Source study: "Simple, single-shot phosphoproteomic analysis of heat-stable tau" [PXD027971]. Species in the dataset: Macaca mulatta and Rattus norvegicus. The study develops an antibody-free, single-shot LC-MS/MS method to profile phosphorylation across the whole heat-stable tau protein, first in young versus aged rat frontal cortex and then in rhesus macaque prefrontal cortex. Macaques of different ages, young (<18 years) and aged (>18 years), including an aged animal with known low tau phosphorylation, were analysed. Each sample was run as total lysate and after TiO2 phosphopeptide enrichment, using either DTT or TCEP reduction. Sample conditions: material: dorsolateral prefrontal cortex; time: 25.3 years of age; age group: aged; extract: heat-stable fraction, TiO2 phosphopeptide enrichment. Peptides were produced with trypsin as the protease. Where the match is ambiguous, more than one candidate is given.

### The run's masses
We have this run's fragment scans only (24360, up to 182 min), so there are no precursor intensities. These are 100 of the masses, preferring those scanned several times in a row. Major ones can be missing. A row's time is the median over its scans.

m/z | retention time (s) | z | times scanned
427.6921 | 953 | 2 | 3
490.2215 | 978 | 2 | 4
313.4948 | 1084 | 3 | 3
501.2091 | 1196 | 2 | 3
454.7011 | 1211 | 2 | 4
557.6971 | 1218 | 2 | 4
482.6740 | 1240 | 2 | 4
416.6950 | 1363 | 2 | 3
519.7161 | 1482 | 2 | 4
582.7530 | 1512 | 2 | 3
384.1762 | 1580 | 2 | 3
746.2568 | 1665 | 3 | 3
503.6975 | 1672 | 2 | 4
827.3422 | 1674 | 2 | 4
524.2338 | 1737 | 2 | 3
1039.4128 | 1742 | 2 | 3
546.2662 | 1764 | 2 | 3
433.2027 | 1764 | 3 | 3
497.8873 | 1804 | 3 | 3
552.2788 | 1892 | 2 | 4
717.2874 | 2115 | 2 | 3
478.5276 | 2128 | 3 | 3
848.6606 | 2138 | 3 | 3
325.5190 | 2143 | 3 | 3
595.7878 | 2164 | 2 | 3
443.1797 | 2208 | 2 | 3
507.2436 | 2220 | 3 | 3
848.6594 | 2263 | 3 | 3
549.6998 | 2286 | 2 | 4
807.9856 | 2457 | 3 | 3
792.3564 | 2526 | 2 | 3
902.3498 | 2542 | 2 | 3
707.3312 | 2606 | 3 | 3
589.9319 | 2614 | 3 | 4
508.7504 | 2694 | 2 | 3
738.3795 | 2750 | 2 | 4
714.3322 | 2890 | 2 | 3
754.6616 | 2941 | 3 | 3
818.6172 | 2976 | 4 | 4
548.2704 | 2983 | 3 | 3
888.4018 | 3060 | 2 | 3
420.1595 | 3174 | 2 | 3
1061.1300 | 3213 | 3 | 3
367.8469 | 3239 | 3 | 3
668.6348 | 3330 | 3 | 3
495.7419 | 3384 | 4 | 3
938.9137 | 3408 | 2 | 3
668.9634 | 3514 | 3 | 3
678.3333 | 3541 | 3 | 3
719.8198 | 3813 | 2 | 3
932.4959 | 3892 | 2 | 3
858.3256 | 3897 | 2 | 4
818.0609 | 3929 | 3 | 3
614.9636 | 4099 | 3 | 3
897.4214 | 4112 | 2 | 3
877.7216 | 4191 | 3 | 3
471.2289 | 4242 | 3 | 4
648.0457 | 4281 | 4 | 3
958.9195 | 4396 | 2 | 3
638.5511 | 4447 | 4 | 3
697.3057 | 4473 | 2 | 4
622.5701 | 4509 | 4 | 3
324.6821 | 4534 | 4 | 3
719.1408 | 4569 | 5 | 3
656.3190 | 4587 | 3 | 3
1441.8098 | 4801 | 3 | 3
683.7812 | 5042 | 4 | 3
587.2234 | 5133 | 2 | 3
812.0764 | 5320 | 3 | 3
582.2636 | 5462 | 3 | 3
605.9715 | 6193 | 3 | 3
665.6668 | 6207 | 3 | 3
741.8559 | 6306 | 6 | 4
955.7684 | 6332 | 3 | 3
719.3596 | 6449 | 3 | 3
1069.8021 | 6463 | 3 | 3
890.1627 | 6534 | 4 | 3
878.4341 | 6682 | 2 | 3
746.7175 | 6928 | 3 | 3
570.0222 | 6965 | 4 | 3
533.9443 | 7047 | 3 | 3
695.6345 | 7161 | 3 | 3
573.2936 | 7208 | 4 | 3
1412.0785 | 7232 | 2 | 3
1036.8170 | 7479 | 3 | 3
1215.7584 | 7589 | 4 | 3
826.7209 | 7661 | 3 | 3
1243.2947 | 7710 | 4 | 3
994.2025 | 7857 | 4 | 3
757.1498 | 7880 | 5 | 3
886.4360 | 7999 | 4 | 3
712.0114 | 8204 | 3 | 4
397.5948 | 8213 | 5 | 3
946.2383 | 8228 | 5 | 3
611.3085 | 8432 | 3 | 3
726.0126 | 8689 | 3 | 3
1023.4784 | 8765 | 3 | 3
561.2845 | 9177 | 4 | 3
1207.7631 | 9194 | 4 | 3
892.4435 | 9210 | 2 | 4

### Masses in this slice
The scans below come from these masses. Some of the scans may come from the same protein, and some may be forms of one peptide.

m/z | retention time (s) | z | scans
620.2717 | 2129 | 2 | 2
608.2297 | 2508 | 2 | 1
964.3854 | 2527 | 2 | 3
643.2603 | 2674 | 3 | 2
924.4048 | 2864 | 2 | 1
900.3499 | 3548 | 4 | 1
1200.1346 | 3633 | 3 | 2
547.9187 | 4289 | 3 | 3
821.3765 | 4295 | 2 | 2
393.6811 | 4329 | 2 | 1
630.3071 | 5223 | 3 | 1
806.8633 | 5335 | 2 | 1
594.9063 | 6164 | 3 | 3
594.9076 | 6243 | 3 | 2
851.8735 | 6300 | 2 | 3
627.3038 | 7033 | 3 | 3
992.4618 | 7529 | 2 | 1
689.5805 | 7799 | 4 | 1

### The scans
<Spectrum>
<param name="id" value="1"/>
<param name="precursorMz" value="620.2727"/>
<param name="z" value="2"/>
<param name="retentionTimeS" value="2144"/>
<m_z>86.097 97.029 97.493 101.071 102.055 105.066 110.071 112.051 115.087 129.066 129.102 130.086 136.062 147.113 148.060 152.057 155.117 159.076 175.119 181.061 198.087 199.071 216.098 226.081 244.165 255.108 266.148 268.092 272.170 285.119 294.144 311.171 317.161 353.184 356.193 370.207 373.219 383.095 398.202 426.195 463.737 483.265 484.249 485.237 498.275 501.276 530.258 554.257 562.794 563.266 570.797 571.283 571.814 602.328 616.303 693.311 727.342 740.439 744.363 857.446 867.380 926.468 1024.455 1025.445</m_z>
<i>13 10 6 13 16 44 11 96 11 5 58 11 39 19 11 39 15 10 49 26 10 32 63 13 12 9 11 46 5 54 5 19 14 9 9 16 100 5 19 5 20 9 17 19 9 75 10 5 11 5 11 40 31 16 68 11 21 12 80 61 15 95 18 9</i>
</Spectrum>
Putative peptide: SQS[Phospho]LQDQPTR
Conf.: 99%
Source protein: non-specific serine/threonine protein kinase (MINK1, A0A5F7ZJZ2)
Fragment matches:
- imm. L/I, 86.097
- imm. Q, 101.071
- y1, 175.119
- b2-H2O, 198.087
- b2-NH3, 199.071
- b2, 216.098
- b3-H3PO4, 285.119
- y3-NH3, 356.193
- y3, 373.219
- b3, 383.095
- b4-H3PO4, 398.202
- y8-H3PO4++, 463.737
- y4-H2O, 483.265
- y4-NH3, 484.249
- internal LQDQ, 485.237
- y4, 501.276
- prec-H3PO4++, 571.283
- y5, 616.303
- y6-NH3, 727.342
- y6, 744.363
- y7, 857.446
- y8-H3PO4, 926.468

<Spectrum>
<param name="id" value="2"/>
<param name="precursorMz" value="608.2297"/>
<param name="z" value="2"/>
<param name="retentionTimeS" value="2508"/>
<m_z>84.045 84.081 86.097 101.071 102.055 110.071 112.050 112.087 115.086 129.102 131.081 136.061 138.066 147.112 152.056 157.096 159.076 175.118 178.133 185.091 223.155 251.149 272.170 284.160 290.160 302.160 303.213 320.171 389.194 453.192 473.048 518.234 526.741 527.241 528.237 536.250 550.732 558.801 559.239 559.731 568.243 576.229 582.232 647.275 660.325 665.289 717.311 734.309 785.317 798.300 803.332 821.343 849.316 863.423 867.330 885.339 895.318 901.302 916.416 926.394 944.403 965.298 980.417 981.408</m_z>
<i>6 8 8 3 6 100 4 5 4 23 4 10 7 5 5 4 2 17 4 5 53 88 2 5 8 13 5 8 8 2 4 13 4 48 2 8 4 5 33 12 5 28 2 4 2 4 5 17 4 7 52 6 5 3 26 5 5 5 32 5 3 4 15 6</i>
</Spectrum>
Putative peptide: HLS[Phospho]SEEMM[Oxidation]R
Conf.: 50%
Alternatives: HLS[Phospho]SEEM[Oxidation]MR - 45%
The site of the modification is ambiguous.
Source protein: Transcription elongation factor A like 5 (TCEAL5, F6XD25)
Fragment matches (top candidate):
- imm. E-H2O, 84.045
- imm. L/I, 86.097
- imm. E, 102.055
- imm. H, 110.071
- imm. R-NH3, 112.087
- y1, 175.118
- a2, 223.155
- b2, 251.149
- b3-H3PO4, 320.171
- y3-CH4SO, 389.194
- y3, 453.192
- y4-CH4SO, 518.234
- b5-H3PO4, 536.250
- prec-H3PO4++, 559.239
- prec-CH4SO++, 576.229
- y4, 582.232
- y5-CH4SO, 647.275
- b6-H3PO4, 665.289
- y6-CH4SO, 734.309
- y6, 798.300
- y7-H3PO4, 867.330
- y7-CH4SO, 901.302
- y7, 965.298
- y8-H3PO4, 980.417

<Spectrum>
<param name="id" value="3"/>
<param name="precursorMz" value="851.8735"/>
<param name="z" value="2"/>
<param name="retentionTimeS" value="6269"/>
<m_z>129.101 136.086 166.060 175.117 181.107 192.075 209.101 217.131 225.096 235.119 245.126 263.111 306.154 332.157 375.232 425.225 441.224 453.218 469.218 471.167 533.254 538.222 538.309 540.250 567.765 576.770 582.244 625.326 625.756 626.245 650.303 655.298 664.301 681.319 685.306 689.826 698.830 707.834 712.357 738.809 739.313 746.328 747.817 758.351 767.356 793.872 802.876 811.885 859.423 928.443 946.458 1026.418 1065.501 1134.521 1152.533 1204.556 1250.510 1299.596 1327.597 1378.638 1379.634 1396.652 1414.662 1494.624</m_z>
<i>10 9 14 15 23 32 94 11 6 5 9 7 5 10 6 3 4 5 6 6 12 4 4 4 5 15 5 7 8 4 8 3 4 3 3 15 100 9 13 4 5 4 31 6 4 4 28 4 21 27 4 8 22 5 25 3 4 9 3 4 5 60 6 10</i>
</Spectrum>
Putative peptide: AHPFSHS[Phospho]FSSYSIR
Conf.: 99%
Source protein: Tumor protein D54 (EGK_02172, A0A8J8XTN6)
Fragment matches:
- y1, 175.117
- a2, 181.107
- b2, 209.101
- internal PF-CO, 217.131
- internal SH, 225.096
- internal HP, 235.119
- internal PF, 245.126
- b3, 306.154
- internal PFS, 332.157
- y3, 375.232
- a4, 425.225
- b4, 453.218
- internal HPFS, 469.218
- y9-H3PO4++, 533.254
- b5, 540.250
- y10-H3PO4++, 576.770
- y9++, 582.244
- y5, 625.326
- y10++, 625.756
- y11-H3PO4++, 650.303
- y12-H3PO4++, 698.830
- y6, 712.357
- y12-H2O++, 738.809
- y12-NH3++, 739.313
- b7-H3PO4, 746.328
- y12++, 747.817
- y13-H3PO4++, 767.356
- prec-H3PO4++, 802.876
- y7, 859.423
- y8-H3PO4, 928.443
- y8, 1026.418
- y9-H3PO4, 1065.501
- y10-H3PO4, 1152.533
- y10, 1250.510
- y11-H3PO4, 1299.596
- y12-H3PO4, 1396.652
- y12, 1494.624

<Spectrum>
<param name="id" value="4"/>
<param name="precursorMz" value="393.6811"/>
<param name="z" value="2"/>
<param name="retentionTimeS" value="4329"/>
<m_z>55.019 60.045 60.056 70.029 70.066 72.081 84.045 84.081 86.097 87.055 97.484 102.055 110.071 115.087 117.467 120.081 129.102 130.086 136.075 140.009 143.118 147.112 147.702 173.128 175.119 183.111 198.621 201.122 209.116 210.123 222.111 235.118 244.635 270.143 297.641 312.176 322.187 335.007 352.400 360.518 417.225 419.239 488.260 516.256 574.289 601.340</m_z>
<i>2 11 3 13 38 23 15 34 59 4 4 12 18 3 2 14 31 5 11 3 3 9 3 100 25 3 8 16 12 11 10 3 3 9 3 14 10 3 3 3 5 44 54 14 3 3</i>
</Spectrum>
Putative peptide: not identified

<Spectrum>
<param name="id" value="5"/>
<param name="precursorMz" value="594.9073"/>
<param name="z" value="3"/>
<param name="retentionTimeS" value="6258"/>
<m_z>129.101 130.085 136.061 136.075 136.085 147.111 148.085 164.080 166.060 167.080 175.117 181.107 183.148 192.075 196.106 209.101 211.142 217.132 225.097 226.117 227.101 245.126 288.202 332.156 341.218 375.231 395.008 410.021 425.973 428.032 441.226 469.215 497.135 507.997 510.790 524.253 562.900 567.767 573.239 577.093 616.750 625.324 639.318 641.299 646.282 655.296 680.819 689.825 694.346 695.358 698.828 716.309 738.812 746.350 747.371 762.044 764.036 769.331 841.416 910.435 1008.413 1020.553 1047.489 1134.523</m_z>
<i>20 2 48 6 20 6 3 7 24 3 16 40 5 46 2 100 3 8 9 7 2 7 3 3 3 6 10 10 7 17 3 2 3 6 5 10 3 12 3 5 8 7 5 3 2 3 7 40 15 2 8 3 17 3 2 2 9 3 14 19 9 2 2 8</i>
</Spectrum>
Relative to scan 3, the neutral mass is about 79.97 Da heavier. Shared peaks include that scan's b2, y1, y3 and y5.
Putative peptide: AHPFSHS[Phospho]FS[Phospho]SYSIR
Conf.: 90%
Source protein: Tumor protein D54 (EGK_02172, A0A8J8XTN6)
Fragment matches:
- imm. Y, 136.075
- y1, 175.117
- a2, 181.107
- b2, 209.101
- y2, 288.202
- internal PFS, 332.156
- y3, 375.231
- internal HPFS, 469.215
- y9-H3PO4++, 573.239
- y10-H3PO4++, 616.750
- y5, 625.324
- y6-H3PO4, 694.346
- y12-H3PO4++, 738.812
- y7-H3PO4, 841.416
- y8-H3PO4, 1008.413

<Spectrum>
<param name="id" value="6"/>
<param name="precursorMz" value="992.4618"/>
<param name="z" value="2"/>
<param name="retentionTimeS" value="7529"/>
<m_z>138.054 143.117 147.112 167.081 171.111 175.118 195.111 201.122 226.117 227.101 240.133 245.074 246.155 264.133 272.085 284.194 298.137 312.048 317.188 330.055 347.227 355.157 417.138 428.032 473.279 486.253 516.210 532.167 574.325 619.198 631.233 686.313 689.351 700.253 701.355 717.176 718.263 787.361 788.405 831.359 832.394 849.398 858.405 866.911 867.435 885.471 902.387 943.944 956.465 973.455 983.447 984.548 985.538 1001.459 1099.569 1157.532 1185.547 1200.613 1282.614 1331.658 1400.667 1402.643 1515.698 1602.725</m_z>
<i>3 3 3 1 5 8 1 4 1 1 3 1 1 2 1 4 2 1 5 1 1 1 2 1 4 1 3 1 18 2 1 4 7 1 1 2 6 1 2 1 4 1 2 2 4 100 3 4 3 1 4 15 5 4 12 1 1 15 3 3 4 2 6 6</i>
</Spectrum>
Putative peptide: GLLSDS[Phospho]MTDVPVDTGVAAR
Conf.: 98%
Source protein: Tumor protein D54 (EGK_02172, A0A8J8XTN6)
Fragment matches:
- a2, 143.117
- b2, 171.111
- y1, 175.118
- internal LS, 201.122
- y2, 246.155
- b3, 284.194
- y3, 317.188
- y5, 473.279
- b5, 486.253
- y6, 574.325
- b7-H3PO4, 686.313
- y7, 689.351
- b8-H3PO4, 787.361
- y17-H3PO4++, 858.405
- y9, 885.471
- b9-H3PO4, 902.387
- prec-H2O++, 983.447
- y10, 984.548
- b10-H3PO4, 1001.459
- y11, 1099.569
- y12, 1200.613
- y13, 1331.658
- y14-H3PO4, 1400.667
- y15-H3PO4, 1515.698
- y16-H3PO4, 1602.725

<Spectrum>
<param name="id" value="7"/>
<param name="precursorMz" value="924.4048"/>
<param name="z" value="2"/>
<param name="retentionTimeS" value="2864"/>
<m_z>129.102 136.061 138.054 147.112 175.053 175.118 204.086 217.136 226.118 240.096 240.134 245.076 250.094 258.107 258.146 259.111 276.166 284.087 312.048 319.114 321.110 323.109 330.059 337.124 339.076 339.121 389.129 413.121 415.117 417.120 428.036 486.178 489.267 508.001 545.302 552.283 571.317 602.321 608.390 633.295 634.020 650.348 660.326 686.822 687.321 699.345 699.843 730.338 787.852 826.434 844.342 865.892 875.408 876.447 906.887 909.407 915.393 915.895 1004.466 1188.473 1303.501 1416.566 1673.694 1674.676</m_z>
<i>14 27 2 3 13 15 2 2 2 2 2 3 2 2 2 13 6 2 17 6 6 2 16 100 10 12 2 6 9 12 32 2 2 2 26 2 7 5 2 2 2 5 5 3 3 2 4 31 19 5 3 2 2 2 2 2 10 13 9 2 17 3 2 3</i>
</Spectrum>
Putative peptide: GTDDSPRDSQEDLQER
Conf.: 99%
Source protein: Transcription elongation factor A like 5 (TCEAL5, F6XD25)
Fragment matches:
- y1, 175.118
- b4, 389.129
- y4, 545.302
- y5, 660.326
- y11++, 686.822
- y11++ isotope, 687.321
- y12++, 730.338
- y13++, 787.852
- b8, 844.342
- prec-H2O++, 915.393
- prec-NH3++, 915.895
- y8, 1004.466
- b11, 1188.473
- b12, 1303.501
- b13, 1416.566
- b15, 1673.694

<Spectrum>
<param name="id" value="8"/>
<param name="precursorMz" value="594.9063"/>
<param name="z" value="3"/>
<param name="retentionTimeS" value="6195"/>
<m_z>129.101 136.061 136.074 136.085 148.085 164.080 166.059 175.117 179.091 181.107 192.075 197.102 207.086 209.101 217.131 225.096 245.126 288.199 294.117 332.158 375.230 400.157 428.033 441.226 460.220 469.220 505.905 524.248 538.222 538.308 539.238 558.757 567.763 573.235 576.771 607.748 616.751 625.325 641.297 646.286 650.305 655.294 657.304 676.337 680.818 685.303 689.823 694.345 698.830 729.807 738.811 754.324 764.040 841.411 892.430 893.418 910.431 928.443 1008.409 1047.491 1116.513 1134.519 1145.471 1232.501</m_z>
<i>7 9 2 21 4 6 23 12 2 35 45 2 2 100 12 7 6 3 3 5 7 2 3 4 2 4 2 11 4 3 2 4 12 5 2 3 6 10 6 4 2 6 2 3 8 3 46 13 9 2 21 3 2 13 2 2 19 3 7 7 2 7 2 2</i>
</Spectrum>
The same precursor as scan 5. Recurring here: that scan's b2, y1, y2, y3 and y5.
Putative peptide: AHPFSHS[Phospho]FS[Phospho]SYSIR
Conf.: 85%
Alternatives: AHPFS[Phospho]HSFS[Phospho]SYSIR - 10%
The site of the modification is ambiguous.
Source protein: Tumor protein D54 (EGK_02172, A0A8J8XTN6)
Fragment matches (top candidate):
- imm. Y, 136.074
- y1, 175.117
- a2, 181.107
- internal SH-CO, 197.102
- internal SH-H2O, 207.086
- b2, 209.101
- internal PF-CO, 217.131
- internal SH, 225.096
- internal PF, 245.126
- y2, 288.199
- internal PFS, 332.158
- y3, 375.230
- y9-H3PO4++, 573.235
- y10-H3PO4++, 616.751
- y5, 625.325
- y6-H3PO4, 694.345
- y12-H3PO4++, 738.811
- y7-H3PO4, 841.411
- y8-H3PO4, 1008.409
- y9-H3PO4, 1145.471
- y10-H3PO4, 1232.501

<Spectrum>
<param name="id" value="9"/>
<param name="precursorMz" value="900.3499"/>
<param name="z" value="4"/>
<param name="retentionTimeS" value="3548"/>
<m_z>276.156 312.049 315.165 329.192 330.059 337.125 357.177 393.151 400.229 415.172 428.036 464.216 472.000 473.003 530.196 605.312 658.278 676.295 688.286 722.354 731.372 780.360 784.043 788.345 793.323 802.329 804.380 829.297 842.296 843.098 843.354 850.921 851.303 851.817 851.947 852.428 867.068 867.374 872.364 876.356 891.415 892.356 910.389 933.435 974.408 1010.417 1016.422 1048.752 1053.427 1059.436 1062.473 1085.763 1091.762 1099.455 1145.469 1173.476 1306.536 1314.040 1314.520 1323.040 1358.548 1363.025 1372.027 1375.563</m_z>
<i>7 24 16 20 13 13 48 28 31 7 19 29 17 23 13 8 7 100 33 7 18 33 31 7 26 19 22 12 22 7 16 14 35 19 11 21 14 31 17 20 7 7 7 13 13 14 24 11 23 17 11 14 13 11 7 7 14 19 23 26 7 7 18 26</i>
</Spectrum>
Putative peptide: NLESEGKPEDEGS[Phospho]TEDEAKS[Phospho]DEEEKPDMEGK
Conf.: 55%
Alternatives: NLESEGKPEDEGST[Phospho]EDEAKS[Phospho]DEEEKPDMEGK - 20%; NLES[Phospho]EGKPEDEGSTEDEAKS[Phospho]DEEEKPDMEGK - 10%
The site of the modification is ambiguous.
Source protein: Transcription elongation factor A like 5 (TCEAL5, F6XD25)
Fragment matches (top candidate):
- y3-H2O, 315.165
- b3, 357.177
- y4, 464.216
- y6-H2O, 658.278
- y6, 676.295
- y12-H3PO4++, 688.286
- y7, 804.380
- y15-H2O++, 892.356
- y8, 933.435
- y17-H3PO4++, 974.408
- y9, 1062.473
- y11, 1306.536
- y24-H3PO4++, 1372.027
- y12-H3PO4, 1375.563

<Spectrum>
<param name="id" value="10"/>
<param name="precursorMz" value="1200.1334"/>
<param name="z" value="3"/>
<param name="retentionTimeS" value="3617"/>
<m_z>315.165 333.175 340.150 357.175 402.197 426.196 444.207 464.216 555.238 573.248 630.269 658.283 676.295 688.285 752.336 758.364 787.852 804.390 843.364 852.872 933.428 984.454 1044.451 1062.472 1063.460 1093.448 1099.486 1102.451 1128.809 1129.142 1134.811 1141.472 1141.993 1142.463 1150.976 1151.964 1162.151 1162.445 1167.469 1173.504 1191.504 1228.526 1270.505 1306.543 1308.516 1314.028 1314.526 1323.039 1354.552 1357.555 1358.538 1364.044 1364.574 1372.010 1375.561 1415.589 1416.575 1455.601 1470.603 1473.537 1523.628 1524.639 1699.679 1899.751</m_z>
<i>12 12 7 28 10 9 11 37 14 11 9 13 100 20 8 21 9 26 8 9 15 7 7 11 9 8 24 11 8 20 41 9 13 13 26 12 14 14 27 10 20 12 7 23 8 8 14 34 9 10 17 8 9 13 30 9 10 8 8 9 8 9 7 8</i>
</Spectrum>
Putative peptide: NLESEGKPEDEGS[Phospho]TEDEAKS[Phospho]DEEEKPDMEGK
Conf.: 70%
Alternatives: NLESEGKPEDEGST[Phospho]EDEAKS[Phospho]DEEEKPDMEGK - 30%
The site of the modification is ambiguous.
Source protein: Transcription elongation factor A like 5 (TCEAL5, F6XD25)
Fragment matches (top candidate):
- y3-H2O, 315.165
- y3, 333.175
- b3-NH3, 340.150
- b3, 357.175
- internal SEGK, 402.197
- b4-H2O, 426.196
- b4, 444.207
- y4, 464.216
- b5-H2O, 555.238
- b5, 573.248
- b6, 630.269
- y6-H2O, 658.283
- y6, 676.295
- y12-H3PO4++, 688.285
- y13-H3PO4++, 752.336
- b7, 758.364
- y14-H3PO4++, 787.852
- y7, 804.390
- y8, 933.428
- b9, 984.454
- y9-H2O, 1044.451
- y9, 1062.472
- b10, 1099.486
- prec-H3PO4+++, 1167.469
- y10-H2O, 1173.504
- y10, 1191.504
- b11, 1228.526
- y11, 1306.543
- y24-H3PO4++, 1372.010
- y12-H3PO4, 1375.561
- y12, 1473.537
- b16-H3PO4, 1699.679
- b18-H3PO4, 1899.751

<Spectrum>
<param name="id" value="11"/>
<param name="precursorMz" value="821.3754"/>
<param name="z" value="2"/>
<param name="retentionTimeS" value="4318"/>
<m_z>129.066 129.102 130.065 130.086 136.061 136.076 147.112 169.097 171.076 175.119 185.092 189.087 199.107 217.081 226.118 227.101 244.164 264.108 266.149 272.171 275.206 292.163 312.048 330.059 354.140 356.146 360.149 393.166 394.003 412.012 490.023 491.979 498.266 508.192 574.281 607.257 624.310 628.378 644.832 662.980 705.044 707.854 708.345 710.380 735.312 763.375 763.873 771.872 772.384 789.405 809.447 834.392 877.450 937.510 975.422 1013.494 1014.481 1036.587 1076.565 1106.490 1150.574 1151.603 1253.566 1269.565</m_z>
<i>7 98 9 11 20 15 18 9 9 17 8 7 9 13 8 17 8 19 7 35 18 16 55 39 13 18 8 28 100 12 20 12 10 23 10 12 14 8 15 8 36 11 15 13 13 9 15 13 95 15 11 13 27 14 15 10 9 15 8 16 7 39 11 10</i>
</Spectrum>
Putative peptide: S[Phospho]WHDVQVSNAYKK
Conf.: 99%
Source protein: a variant or close relative of Tumor protein D54 (EGK_02172, A0A8J8XTN6)
Fragment matches:
- y1-H2O, 129.102
- y1-NH3, 130.086
- imm. Y, 136.076
- y1, 147.112
- y2, 275.206
- b3-H3PO4, 393.166
- b4-H3PO4, 508.192
- b5-H3PO4, 607.257
- y11++, 644.832
- y6, 710.380
- b6-H3PO4, 735.312
- prec-H3PO4++, 772.384
- y7, 809.447
- b7-H3PO4, 834.392
- y8, 937.510
- b10-H3PO4, 1106.490
- y10, 1151.603
- b11-H3PO4, 1269.565

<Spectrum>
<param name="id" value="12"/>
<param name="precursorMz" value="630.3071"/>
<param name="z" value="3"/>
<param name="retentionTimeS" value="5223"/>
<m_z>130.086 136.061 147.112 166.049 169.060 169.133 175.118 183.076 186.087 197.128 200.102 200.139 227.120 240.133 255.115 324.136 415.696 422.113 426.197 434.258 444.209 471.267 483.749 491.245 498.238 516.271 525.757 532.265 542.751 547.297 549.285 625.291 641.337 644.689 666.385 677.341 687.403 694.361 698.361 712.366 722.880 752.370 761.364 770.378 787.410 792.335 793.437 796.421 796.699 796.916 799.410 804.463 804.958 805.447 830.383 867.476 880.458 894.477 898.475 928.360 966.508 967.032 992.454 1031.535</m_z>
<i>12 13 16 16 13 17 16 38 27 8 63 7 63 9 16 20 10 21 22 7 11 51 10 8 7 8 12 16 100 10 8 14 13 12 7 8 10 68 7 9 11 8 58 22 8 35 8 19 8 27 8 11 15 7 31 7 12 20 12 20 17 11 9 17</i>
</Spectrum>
Putative peptide: AQFSVAGVHTVPGS[Phospho]PQAR
Conf.: 90%
Source protein: Tensin-1 (TNS1, A0A5F7ZJ21)
Fragment matches:
- y1, 175.118
- b2-NH3, 183.076
- b2, 200.102
- y4, 471.267
- b10-NH3++, 491.245
- y10-H3PO4++, 516.271
- b11++, 549.285
- y7-H3PO4, 694.361
- y15-H3PO4++, 722.880
- y7, 792.335
- y8-H3PO4, 793.437
- y16-H3PO4++, 796.421
- y16-H3PO4++ isotope, 796.916
- y9-H3PO4, 894.477
- y9, 992.454
- y10-H3PO4, 1031.535

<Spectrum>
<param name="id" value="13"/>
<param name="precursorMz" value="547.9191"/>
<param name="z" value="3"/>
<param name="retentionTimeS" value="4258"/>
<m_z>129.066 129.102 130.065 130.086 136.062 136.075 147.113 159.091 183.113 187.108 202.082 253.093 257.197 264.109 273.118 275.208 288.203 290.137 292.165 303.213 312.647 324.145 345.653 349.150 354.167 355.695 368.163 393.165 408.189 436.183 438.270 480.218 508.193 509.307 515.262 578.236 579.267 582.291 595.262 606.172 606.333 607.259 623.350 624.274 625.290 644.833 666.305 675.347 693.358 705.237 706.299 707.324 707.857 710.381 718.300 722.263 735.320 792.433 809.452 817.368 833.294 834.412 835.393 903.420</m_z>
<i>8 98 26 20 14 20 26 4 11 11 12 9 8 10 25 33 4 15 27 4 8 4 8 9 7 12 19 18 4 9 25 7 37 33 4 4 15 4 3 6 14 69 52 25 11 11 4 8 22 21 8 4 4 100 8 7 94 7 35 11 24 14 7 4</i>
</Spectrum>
The same neutral mass as scan 11, at another charge. Shared peaks include that scan's y1, y2, y6, y7 and y11++.
Putative peptide: S[Phospho]WHDVQVSNAYKK
Conf.: 99%
Source protein: a variant or close relative of Tumor protein D54 (EGK_02172, A0A8J8XTN6)
Fragment matches:
- y1-H2O, 129.102
- y1-NH3, 130.086
- imm. Y, 136.075
- y1, 147.113
- imm. W, 159.091
- internal VS, 187.108
- internal SN, 202.082
- internal HD, 253.093
- y2-H2O, 257.197
- internal SNA, 273.118
- y2, 275.208
- internal YK, 292.165
- internal WH, 324.145
- internal NAY, 349.150
- y6++, 355.695
- b6-H3PO4++, 368.163
- b3-H3PO4, 393.165
- internal SNAY, 436.183
- y3, 438.270
- internal HDVQ, 480.218
- b4-H3PO4, 508.193
- y4, 509.307
- prec-H3PO4+++, 515.262
- b4, 606.172
- b5-H3PO4, 607.259
- y5, 623.350
- y11++, 644.833
- y6-NH3, 693.358
- b5, 705.237
- y6, 710.381
- b6-H3PO4, 735.320
- y7-NH3, 792.433
- y7, 809.452
- b6, 833.294

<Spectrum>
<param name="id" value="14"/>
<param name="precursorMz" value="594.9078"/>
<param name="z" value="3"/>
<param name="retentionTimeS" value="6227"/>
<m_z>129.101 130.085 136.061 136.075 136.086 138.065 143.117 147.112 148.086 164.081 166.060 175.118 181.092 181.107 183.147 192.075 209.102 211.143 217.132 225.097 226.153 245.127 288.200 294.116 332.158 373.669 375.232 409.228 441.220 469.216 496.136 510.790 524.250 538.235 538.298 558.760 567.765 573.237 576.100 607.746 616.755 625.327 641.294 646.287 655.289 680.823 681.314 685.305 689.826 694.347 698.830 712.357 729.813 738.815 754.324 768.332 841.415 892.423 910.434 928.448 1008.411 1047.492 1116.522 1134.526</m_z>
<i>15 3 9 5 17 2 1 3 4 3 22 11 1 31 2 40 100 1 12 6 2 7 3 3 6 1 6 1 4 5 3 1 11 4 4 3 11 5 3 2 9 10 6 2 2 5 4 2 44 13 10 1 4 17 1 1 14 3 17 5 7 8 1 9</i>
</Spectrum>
The same precursor as scan 5. The peaks in common include scan 5's b2, y1, y2, y3 and y5.
Putative peptide: AHPFSHS[Phospho]FS[Phospho]SYSIR
Conf.: 70%
Alternatives: AHPFS[Phospho]HSFS[Phospho]SYSIR - 25%
The site of the modification is ambiguous.
Source protein: Tumor protein D54 (EGK_02172, A0A8J8XTN6)
Fragment matches (top candidate):
- imm. Y, 136.075
- y1, 175.118
- a2, 181.107
- b2, 209.102
- internal PF-CO, 217.132
- internal SH, 225.097
- internal PF, 245.127
- y2, 288.200
- internal PFS, 332.158
- b7-H3PO4++, 373.669
- y3, 375.232
- internal HPFS, 469.216
- y4, 538.298
- y9-H3PO4++, 573.237
- y10-H3PO4++, 616.755
- y5, 625.327
- y6-H3PO4, 694.347
- y12-H3PO4++, 738.815
- y7-H3PO4, 841.415
- y8-H3PO4, 1008.411

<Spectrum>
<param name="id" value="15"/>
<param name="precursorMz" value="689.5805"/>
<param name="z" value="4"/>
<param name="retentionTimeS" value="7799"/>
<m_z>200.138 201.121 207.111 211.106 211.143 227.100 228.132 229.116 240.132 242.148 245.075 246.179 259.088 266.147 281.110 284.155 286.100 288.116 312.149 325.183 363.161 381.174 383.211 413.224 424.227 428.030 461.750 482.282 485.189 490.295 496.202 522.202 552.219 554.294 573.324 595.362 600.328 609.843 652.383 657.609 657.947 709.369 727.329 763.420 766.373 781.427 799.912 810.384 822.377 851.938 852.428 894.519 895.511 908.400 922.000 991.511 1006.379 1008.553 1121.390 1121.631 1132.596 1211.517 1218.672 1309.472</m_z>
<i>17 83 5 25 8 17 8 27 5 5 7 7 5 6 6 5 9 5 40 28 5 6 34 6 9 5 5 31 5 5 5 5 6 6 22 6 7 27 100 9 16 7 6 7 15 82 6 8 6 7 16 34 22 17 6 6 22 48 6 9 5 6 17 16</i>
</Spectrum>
Putative peptide: EVTSDPSRT[Phospho]PEEEPLNLEGLVAHR
Conf.: 35%
Alternatives: EVTSDPS[Phospho]RTPEEEPLNLEGLVAHR - 25%; EVTS[Phospho]DPSRTPEEEPLNLEGLVAHR - 20%; EVT[Phospho]SDPSRTPEEEPLNLEGLVAHR - 10%
The site of the modification is ambiguous.
Source protein: Tensin-1 (TNS1, A0A5F7ZJ21)
Fragment matches (top candidate):
- internal LN-CO, 200.138
- a2, 201.121
- b2-H2O, 211.106
- internal PL, 211.143
- internal PE, 227.100
- internal LN, 228.132
- b2, 229.116
- internal EE, 259.088
- b3-H2O, 312.149
- internal PLN, 325.183
- y3, 383.211
- y4, 482.282
- internal PSRT[Phospho], 522.202
- y5, 595.362
- y11++, 609.843
- y6, 652.383
- y7-H2O, 763.420
- y7, 781.427
- y15++, 851.938
- y8, 894.519
- y9-NH3, 991.511
- y9, 1008.553
- y10, 1121.631
- y11, 1218.672

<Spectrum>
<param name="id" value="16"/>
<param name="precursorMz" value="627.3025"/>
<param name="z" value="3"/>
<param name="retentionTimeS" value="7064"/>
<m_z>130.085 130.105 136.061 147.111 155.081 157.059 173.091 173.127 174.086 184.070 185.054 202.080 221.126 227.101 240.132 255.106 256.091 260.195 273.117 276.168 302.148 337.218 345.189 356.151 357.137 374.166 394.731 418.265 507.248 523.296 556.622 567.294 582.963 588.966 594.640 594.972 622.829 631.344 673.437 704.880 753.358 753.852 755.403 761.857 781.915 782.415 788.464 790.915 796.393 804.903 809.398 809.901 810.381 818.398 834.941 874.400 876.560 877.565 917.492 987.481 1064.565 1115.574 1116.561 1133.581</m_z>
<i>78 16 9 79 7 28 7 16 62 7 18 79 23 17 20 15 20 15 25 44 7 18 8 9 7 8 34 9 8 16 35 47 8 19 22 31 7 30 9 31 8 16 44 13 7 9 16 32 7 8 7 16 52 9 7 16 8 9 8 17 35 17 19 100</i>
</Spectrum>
Putative peptide: NSATFKS[Phospho]FEDRVGTIK
Conf.: 99%
Source protein: Tumor protein D54 (EGK_02172, A0A8J8XTN6)
Fragment matches:
- y1-NH3, 130.085
- y1, 147.111
- internal AT-H2O, 155.081
- internal AT, 173.091
- a2, 174.086
- b2-H2O, 184.070
- b2-NH3, 185.054
- b2, 202.080
- b3-H2O, 255.106
- b3-NH3, 256.091
- y2, 260.195
- b3, 273.117
- internal FK, 276.168
- y6++, 337.218
- b4-H2O, 356.151
- b4-NH3, 357.137
- b4, 374.166
- y7++, 394.731
- y4, 418.265
- y10-H3PO4++, 567.294
- prec-H3PO4+++, 594.640
- prec-H3PO4+++ isotope, 594.972
- y11-H3PO4++, 631.344
- y12-H3PO4++, 704.880
- y13-H3PO4++, 755.403
- b14-H3PO4++, 761.857
- y14-H3PO4++, 790.915
- b15-H3PO4++, 818.398
- y8, 917.492
- y9, 1064.565
- y10-H3PO4, 1133.581

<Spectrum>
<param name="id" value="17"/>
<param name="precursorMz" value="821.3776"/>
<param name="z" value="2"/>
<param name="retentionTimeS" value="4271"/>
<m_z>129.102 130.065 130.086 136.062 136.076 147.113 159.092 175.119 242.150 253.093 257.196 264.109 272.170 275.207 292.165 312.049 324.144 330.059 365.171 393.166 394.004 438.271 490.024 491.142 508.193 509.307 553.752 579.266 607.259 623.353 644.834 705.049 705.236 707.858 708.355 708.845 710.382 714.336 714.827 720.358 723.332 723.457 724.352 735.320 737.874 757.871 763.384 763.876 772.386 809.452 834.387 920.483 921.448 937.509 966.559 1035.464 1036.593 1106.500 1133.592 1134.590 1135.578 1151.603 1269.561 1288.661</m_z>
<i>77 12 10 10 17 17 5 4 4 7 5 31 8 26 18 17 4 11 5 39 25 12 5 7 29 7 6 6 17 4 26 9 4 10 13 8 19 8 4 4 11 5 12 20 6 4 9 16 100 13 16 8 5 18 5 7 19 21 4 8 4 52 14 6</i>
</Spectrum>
Same precursor as scan 11. Shared peaks include scan 11's y1, y2, y6, y7, y8, y10 and y11++.
Putative peptide: S[Phospho]WHDVQVSNAYKK
Conf.: 99%
Source protein: a variant or close relative of Tumor protein D54 (EGK_02172, A0A8J8XTN6)
Fragment matches:
- y1-H2O, 129.102
- y1-NH3, 130.086
- imm. Y, 136.076
- y1, 147.113
- imm. W, 159.092
- internal HD, 253.093
- y2-H2O, 257.196
- y2, 275.207
- internal YK, 292.165
- internal WH, 324.144
- b3-H3PO4, 393.166
- y3, 438.271
- b3, 491.142
- b4-H3PO4, 508.193
- y4, 509.307
- b10-H3PO4++, 553.752
- b5-H3PO4, 607.259
- y5, 623.353
- y11++, 644.834
- b5, 705.236
- y6, 710.382
- b6-H3PO4, 735.320
- y12++, 737.874
- prec-H3PO4++, 772.386
- y7, 809.452
- b7-H3PO4, 834.387
- y8-NH3, 920.483
- y8, 937.509
- b9-H3PO4, 1035.464
- b10-H3PO4, 1106.500
- y10-H2O, 1133.592
- y10, 1151.603
- b11-H3PO4, 1269.561
- y11, 1288.661

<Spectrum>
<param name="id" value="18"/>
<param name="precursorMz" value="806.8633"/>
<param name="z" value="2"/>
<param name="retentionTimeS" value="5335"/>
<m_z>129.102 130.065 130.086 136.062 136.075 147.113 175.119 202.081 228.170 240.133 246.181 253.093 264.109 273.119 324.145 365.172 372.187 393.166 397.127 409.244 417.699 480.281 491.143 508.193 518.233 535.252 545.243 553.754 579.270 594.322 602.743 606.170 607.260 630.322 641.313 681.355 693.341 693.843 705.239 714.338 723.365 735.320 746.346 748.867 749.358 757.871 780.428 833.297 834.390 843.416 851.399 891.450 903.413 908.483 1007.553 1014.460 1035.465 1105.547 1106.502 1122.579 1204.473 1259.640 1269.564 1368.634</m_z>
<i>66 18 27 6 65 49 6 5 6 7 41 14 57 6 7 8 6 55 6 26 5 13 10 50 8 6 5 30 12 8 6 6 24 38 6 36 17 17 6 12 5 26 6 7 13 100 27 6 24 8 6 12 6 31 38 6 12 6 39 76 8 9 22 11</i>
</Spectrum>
Putative peptide: S[Phospho]WHDVQVSNAYVK
Conf.: 99%
Source protein: Tumor protein D54 (EGK_02172, A0A8J8XTN6)
Fragment matches:
- y1-H2O, 129.102
- y1-NH3, 130.086
- imm. Y, 136.075
- y1, 147.113
- internal SN, 202.081
- y2-H2O, 228.170
- y2, 246.181
- internal HD, 253.093
- internal SNA, 273.119
- internal WH, 324.145
- internal VSNA, 372.187
- b3-H3PO4, 393.166
- y3, 409.244
- b7-H3PO4++, 417.699
- y4, 480.281
- b3, 491.143
- b4-H3PO4, 508.193
- b9-H3PO4++, 518.233
- b10-H3PO4++, 553.754
- y5, 594.322
- b10++, 602.743
- b4, 606.170
- b5-H3PO4, 607.260
- y11++, 630.322
- y6, 681.355
- b5, 705.239
- y12++, 723.365
- b6-H3PO4, 735.320
- prec-H3PO4++, 757.871
- y7, 780.428
- b6, 833.297
- b7-H3PO4, 834.390
- y8-NH3, 891.450
- y8, 908.483
- y9, 1007.553
- b9-H3PO4, 1035.465
- y10-NH3, 1105.547
- b10-H3PO4, 1106.502
- y10, 1122.579
- b10, 1204.473
- y11, 1259.640
- b11-H3PO4, 1269.564
- b12-H3PO4, 1368.634

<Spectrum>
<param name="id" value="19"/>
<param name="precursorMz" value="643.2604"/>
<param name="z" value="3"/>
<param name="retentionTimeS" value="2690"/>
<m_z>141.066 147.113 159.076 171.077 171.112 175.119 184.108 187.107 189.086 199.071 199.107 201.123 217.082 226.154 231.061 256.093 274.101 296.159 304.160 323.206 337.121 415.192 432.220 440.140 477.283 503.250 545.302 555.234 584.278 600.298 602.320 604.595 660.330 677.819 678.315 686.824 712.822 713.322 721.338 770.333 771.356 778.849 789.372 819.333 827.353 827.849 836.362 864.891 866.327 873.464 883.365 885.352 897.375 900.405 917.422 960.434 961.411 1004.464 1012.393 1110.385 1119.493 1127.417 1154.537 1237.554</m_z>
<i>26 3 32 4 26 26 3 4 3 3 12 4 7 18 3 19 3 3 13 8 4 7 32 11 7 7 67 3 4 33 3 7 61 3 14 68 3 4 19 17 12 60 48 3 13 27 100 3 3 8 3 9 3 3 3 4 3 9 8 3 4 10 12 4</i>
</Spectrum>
Compared with scan 7, this peptide measures about 79.96 Da heavier. Recurring here: scan 7's y1, y4, y5, y8 and y11++.
Putative peptide: GTDDS[Phospho]PRDSQEDLQER
Conf.: 99%
Source protein: Transcription elongation factor A like 5 (TCEAL5, F6XD25)
Fragment matches:
- b2-H2O, 141.066
- b2, 159.076
- y1, 175.119
- internal TD-CO, 189.086
- internal TD-H2O, 199.071
- internal TD, 217.082
- internal DD, 231.061
- b3-H2O, 256.093
- b3, 274.101
- y2, 304.160
- y3-NH3, 415.192
- y3, 432.220
- y4, 545.302
- internal PRDSQ, 584.278
- y5, 660.330
- y11-H2O++, 677.819
- y11-NH3++, 678.315
- y11++, 686.824
- internal PRDSQE, 713.322
- y12-H3PO4++, 721.338
- y6-H2O, 771.356
- y13-H3PO4++, 778.849
- y6, 789.372
- y14-H3PO4++, 836.362
- y14++, 885.352
- y7-NH3, 900.405
- y7, 917.422
- y8, 1004.464
- y9, 1119.493

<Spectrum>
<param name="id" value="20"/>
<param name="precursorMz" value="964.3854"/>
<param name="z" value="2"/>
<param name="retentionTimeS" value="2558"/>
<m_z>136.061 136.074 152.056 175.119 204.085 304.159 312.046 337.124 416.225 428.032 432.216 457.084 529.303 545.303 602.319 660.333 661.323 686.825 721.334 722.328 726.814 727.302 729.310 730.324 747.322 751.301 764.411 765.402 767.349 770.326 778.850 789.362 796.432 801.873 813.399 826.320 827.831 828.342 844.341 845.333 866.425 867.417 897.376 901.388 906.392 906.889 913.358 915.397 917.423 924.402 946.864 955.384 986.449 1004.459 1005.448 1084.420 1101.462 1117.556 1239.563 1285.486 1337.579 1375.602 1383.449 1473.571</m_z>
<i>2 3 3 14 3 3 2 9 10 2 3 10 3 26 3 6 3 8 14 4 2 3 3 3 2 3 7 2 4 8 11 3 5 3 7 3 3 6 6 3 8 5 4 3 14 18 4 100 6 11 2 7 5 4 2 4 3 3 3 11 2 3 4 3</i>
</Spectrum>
Same neutral mass as scan 19, at another charge, but 2 min earlier. A modification may sit on another residue here, which would move the fragments between the two sites. Shared peaks include that scan's y1, y2, y3, y4, y5, y6 and y7.
Putative peptide: GTDDSPRDS[Phospho]QEDLQER
Conf.: 95%
Source protein: Transcription elongation factor A like 5 (TCEAL5, F6XD25)
Fragment matches:
- y1, 175.119
- y2, 304.159
- y3, 432.216
- y4, 545.303
- y5, 660.333
- y12-H3PO4++, 721.334
- y11++, 726.814
- b7, 729.310
- y12++, 770.326
- y13-H3PO4++, 778.850
- y6, 789.362
- b8-H2O, 826.320
- y13++, 827.831
- b15-H3PO4++, 828.342
- b8, 844.341
- b9-H3PO4, 913.358
- prec-H3PO4++, 915.397
- y7, 917.423
- prec-H2O++, 955.384
- y8-H3PO4, 986.449
- y8, 1084.420
- y9-H3PO4, 1101.462
- b12-H3PO4, 1285.486
- b12, 1383.449

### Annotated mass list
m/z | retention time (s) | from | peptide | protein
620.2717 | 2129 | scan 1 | SQS[Phospho]LQDQPTR | MINK1
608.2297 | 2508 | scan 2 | HLS[Phospho]SEEMM[Oxidation]R (site uncertain) | TCEAL5
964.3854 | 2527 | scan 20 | GTDDSPRDS[Phospho]QEDLQER | TCEAL5
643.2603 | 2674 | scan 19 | GTDDS[Phospho]PRDSQEDLQER | TCEAL5
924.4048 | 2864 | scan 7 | GTDDSPRDSQEDLQER | TCEAL5
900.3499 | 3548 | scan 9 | NLESEGKPEDEGS[Phospho]TEDEAKS[Phospho]DEEEKPDMEGK (site uncertain) | TCEAL5
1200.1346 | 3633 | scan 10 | NLESEGKPEDEGS[Phospho]TEDEAKS[Phospho]DEEEKPDMEGK (site uncertain) | TCEAL5
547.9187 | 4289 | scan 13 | S[Phospho]WHDVQVSNAYKK | a variant or close relative of Tumor protein D54 (A0A8J8XTN6)
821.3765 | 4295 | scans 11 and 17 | S[Phospho]WHDVQVSNAYKK | a variant or close relative of Tumor protein D54 (A0A8J8XTN6)
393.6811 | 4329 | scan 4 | unknown | -
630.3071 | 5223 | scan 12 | AQFSVAGVHTVPGS[Phospho]PQAR | TNS1
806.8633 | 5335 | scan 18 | S[Phospho]WHDVQVSNAYVK | Tumor protein D54 (A0A8J8XTN6)
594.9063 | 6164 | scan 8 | AHPFSHS[Phospho]FS[Phospho]SYSIR (site uncertain) | Tumor protein D54 (A0A8J8XTN6)
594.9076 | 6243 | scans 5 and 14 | AHPFSHS[Phospho]FS[Phospho]SYSIR | Tumor protein D54 (A0A8J8XTN6)
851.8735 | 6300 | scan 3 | AHPFSHS[Phospho]FSSYSIR | Tumor protein D54 (A0A8J8XTN6)
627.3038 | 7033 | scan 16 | NSATFKS[Phospho]FEDRVGTIK | Tumor protein D54 (A0A8J8XTN6)
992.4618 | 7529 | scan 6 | GLLSDS[Phospho]MTDVPVDTGVAAR | Tumor protein D54 (A0A8J8XTN6)
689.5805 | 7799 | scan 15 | EVTSDPSRT[Phospho]PEEEPLNLEGLVAHR (site uncertain) | TNS1

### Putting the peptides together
- Scans 2, 7, 9, 10, 19 and 20: 3 peptides of Transcription elongation factor A like 5 (TCEAL5, F6XD25). These scans cover residues 17-47 and 123-147 of its 206 residues.
- Scans 3, 5, 6, 8, 11, 13, 14, 16, 17 and 18: 5 peptides of Tumor protein D54 (EGK_02172, A0A8J8XTN6) or of its close relatives.
- Scans 12 and 15: 2 peptides of Tensin-1 (TNS1, A0A5F7ZJ21). These scans cover residues 1031-1054 and 1335-1352 of its 1906 residues.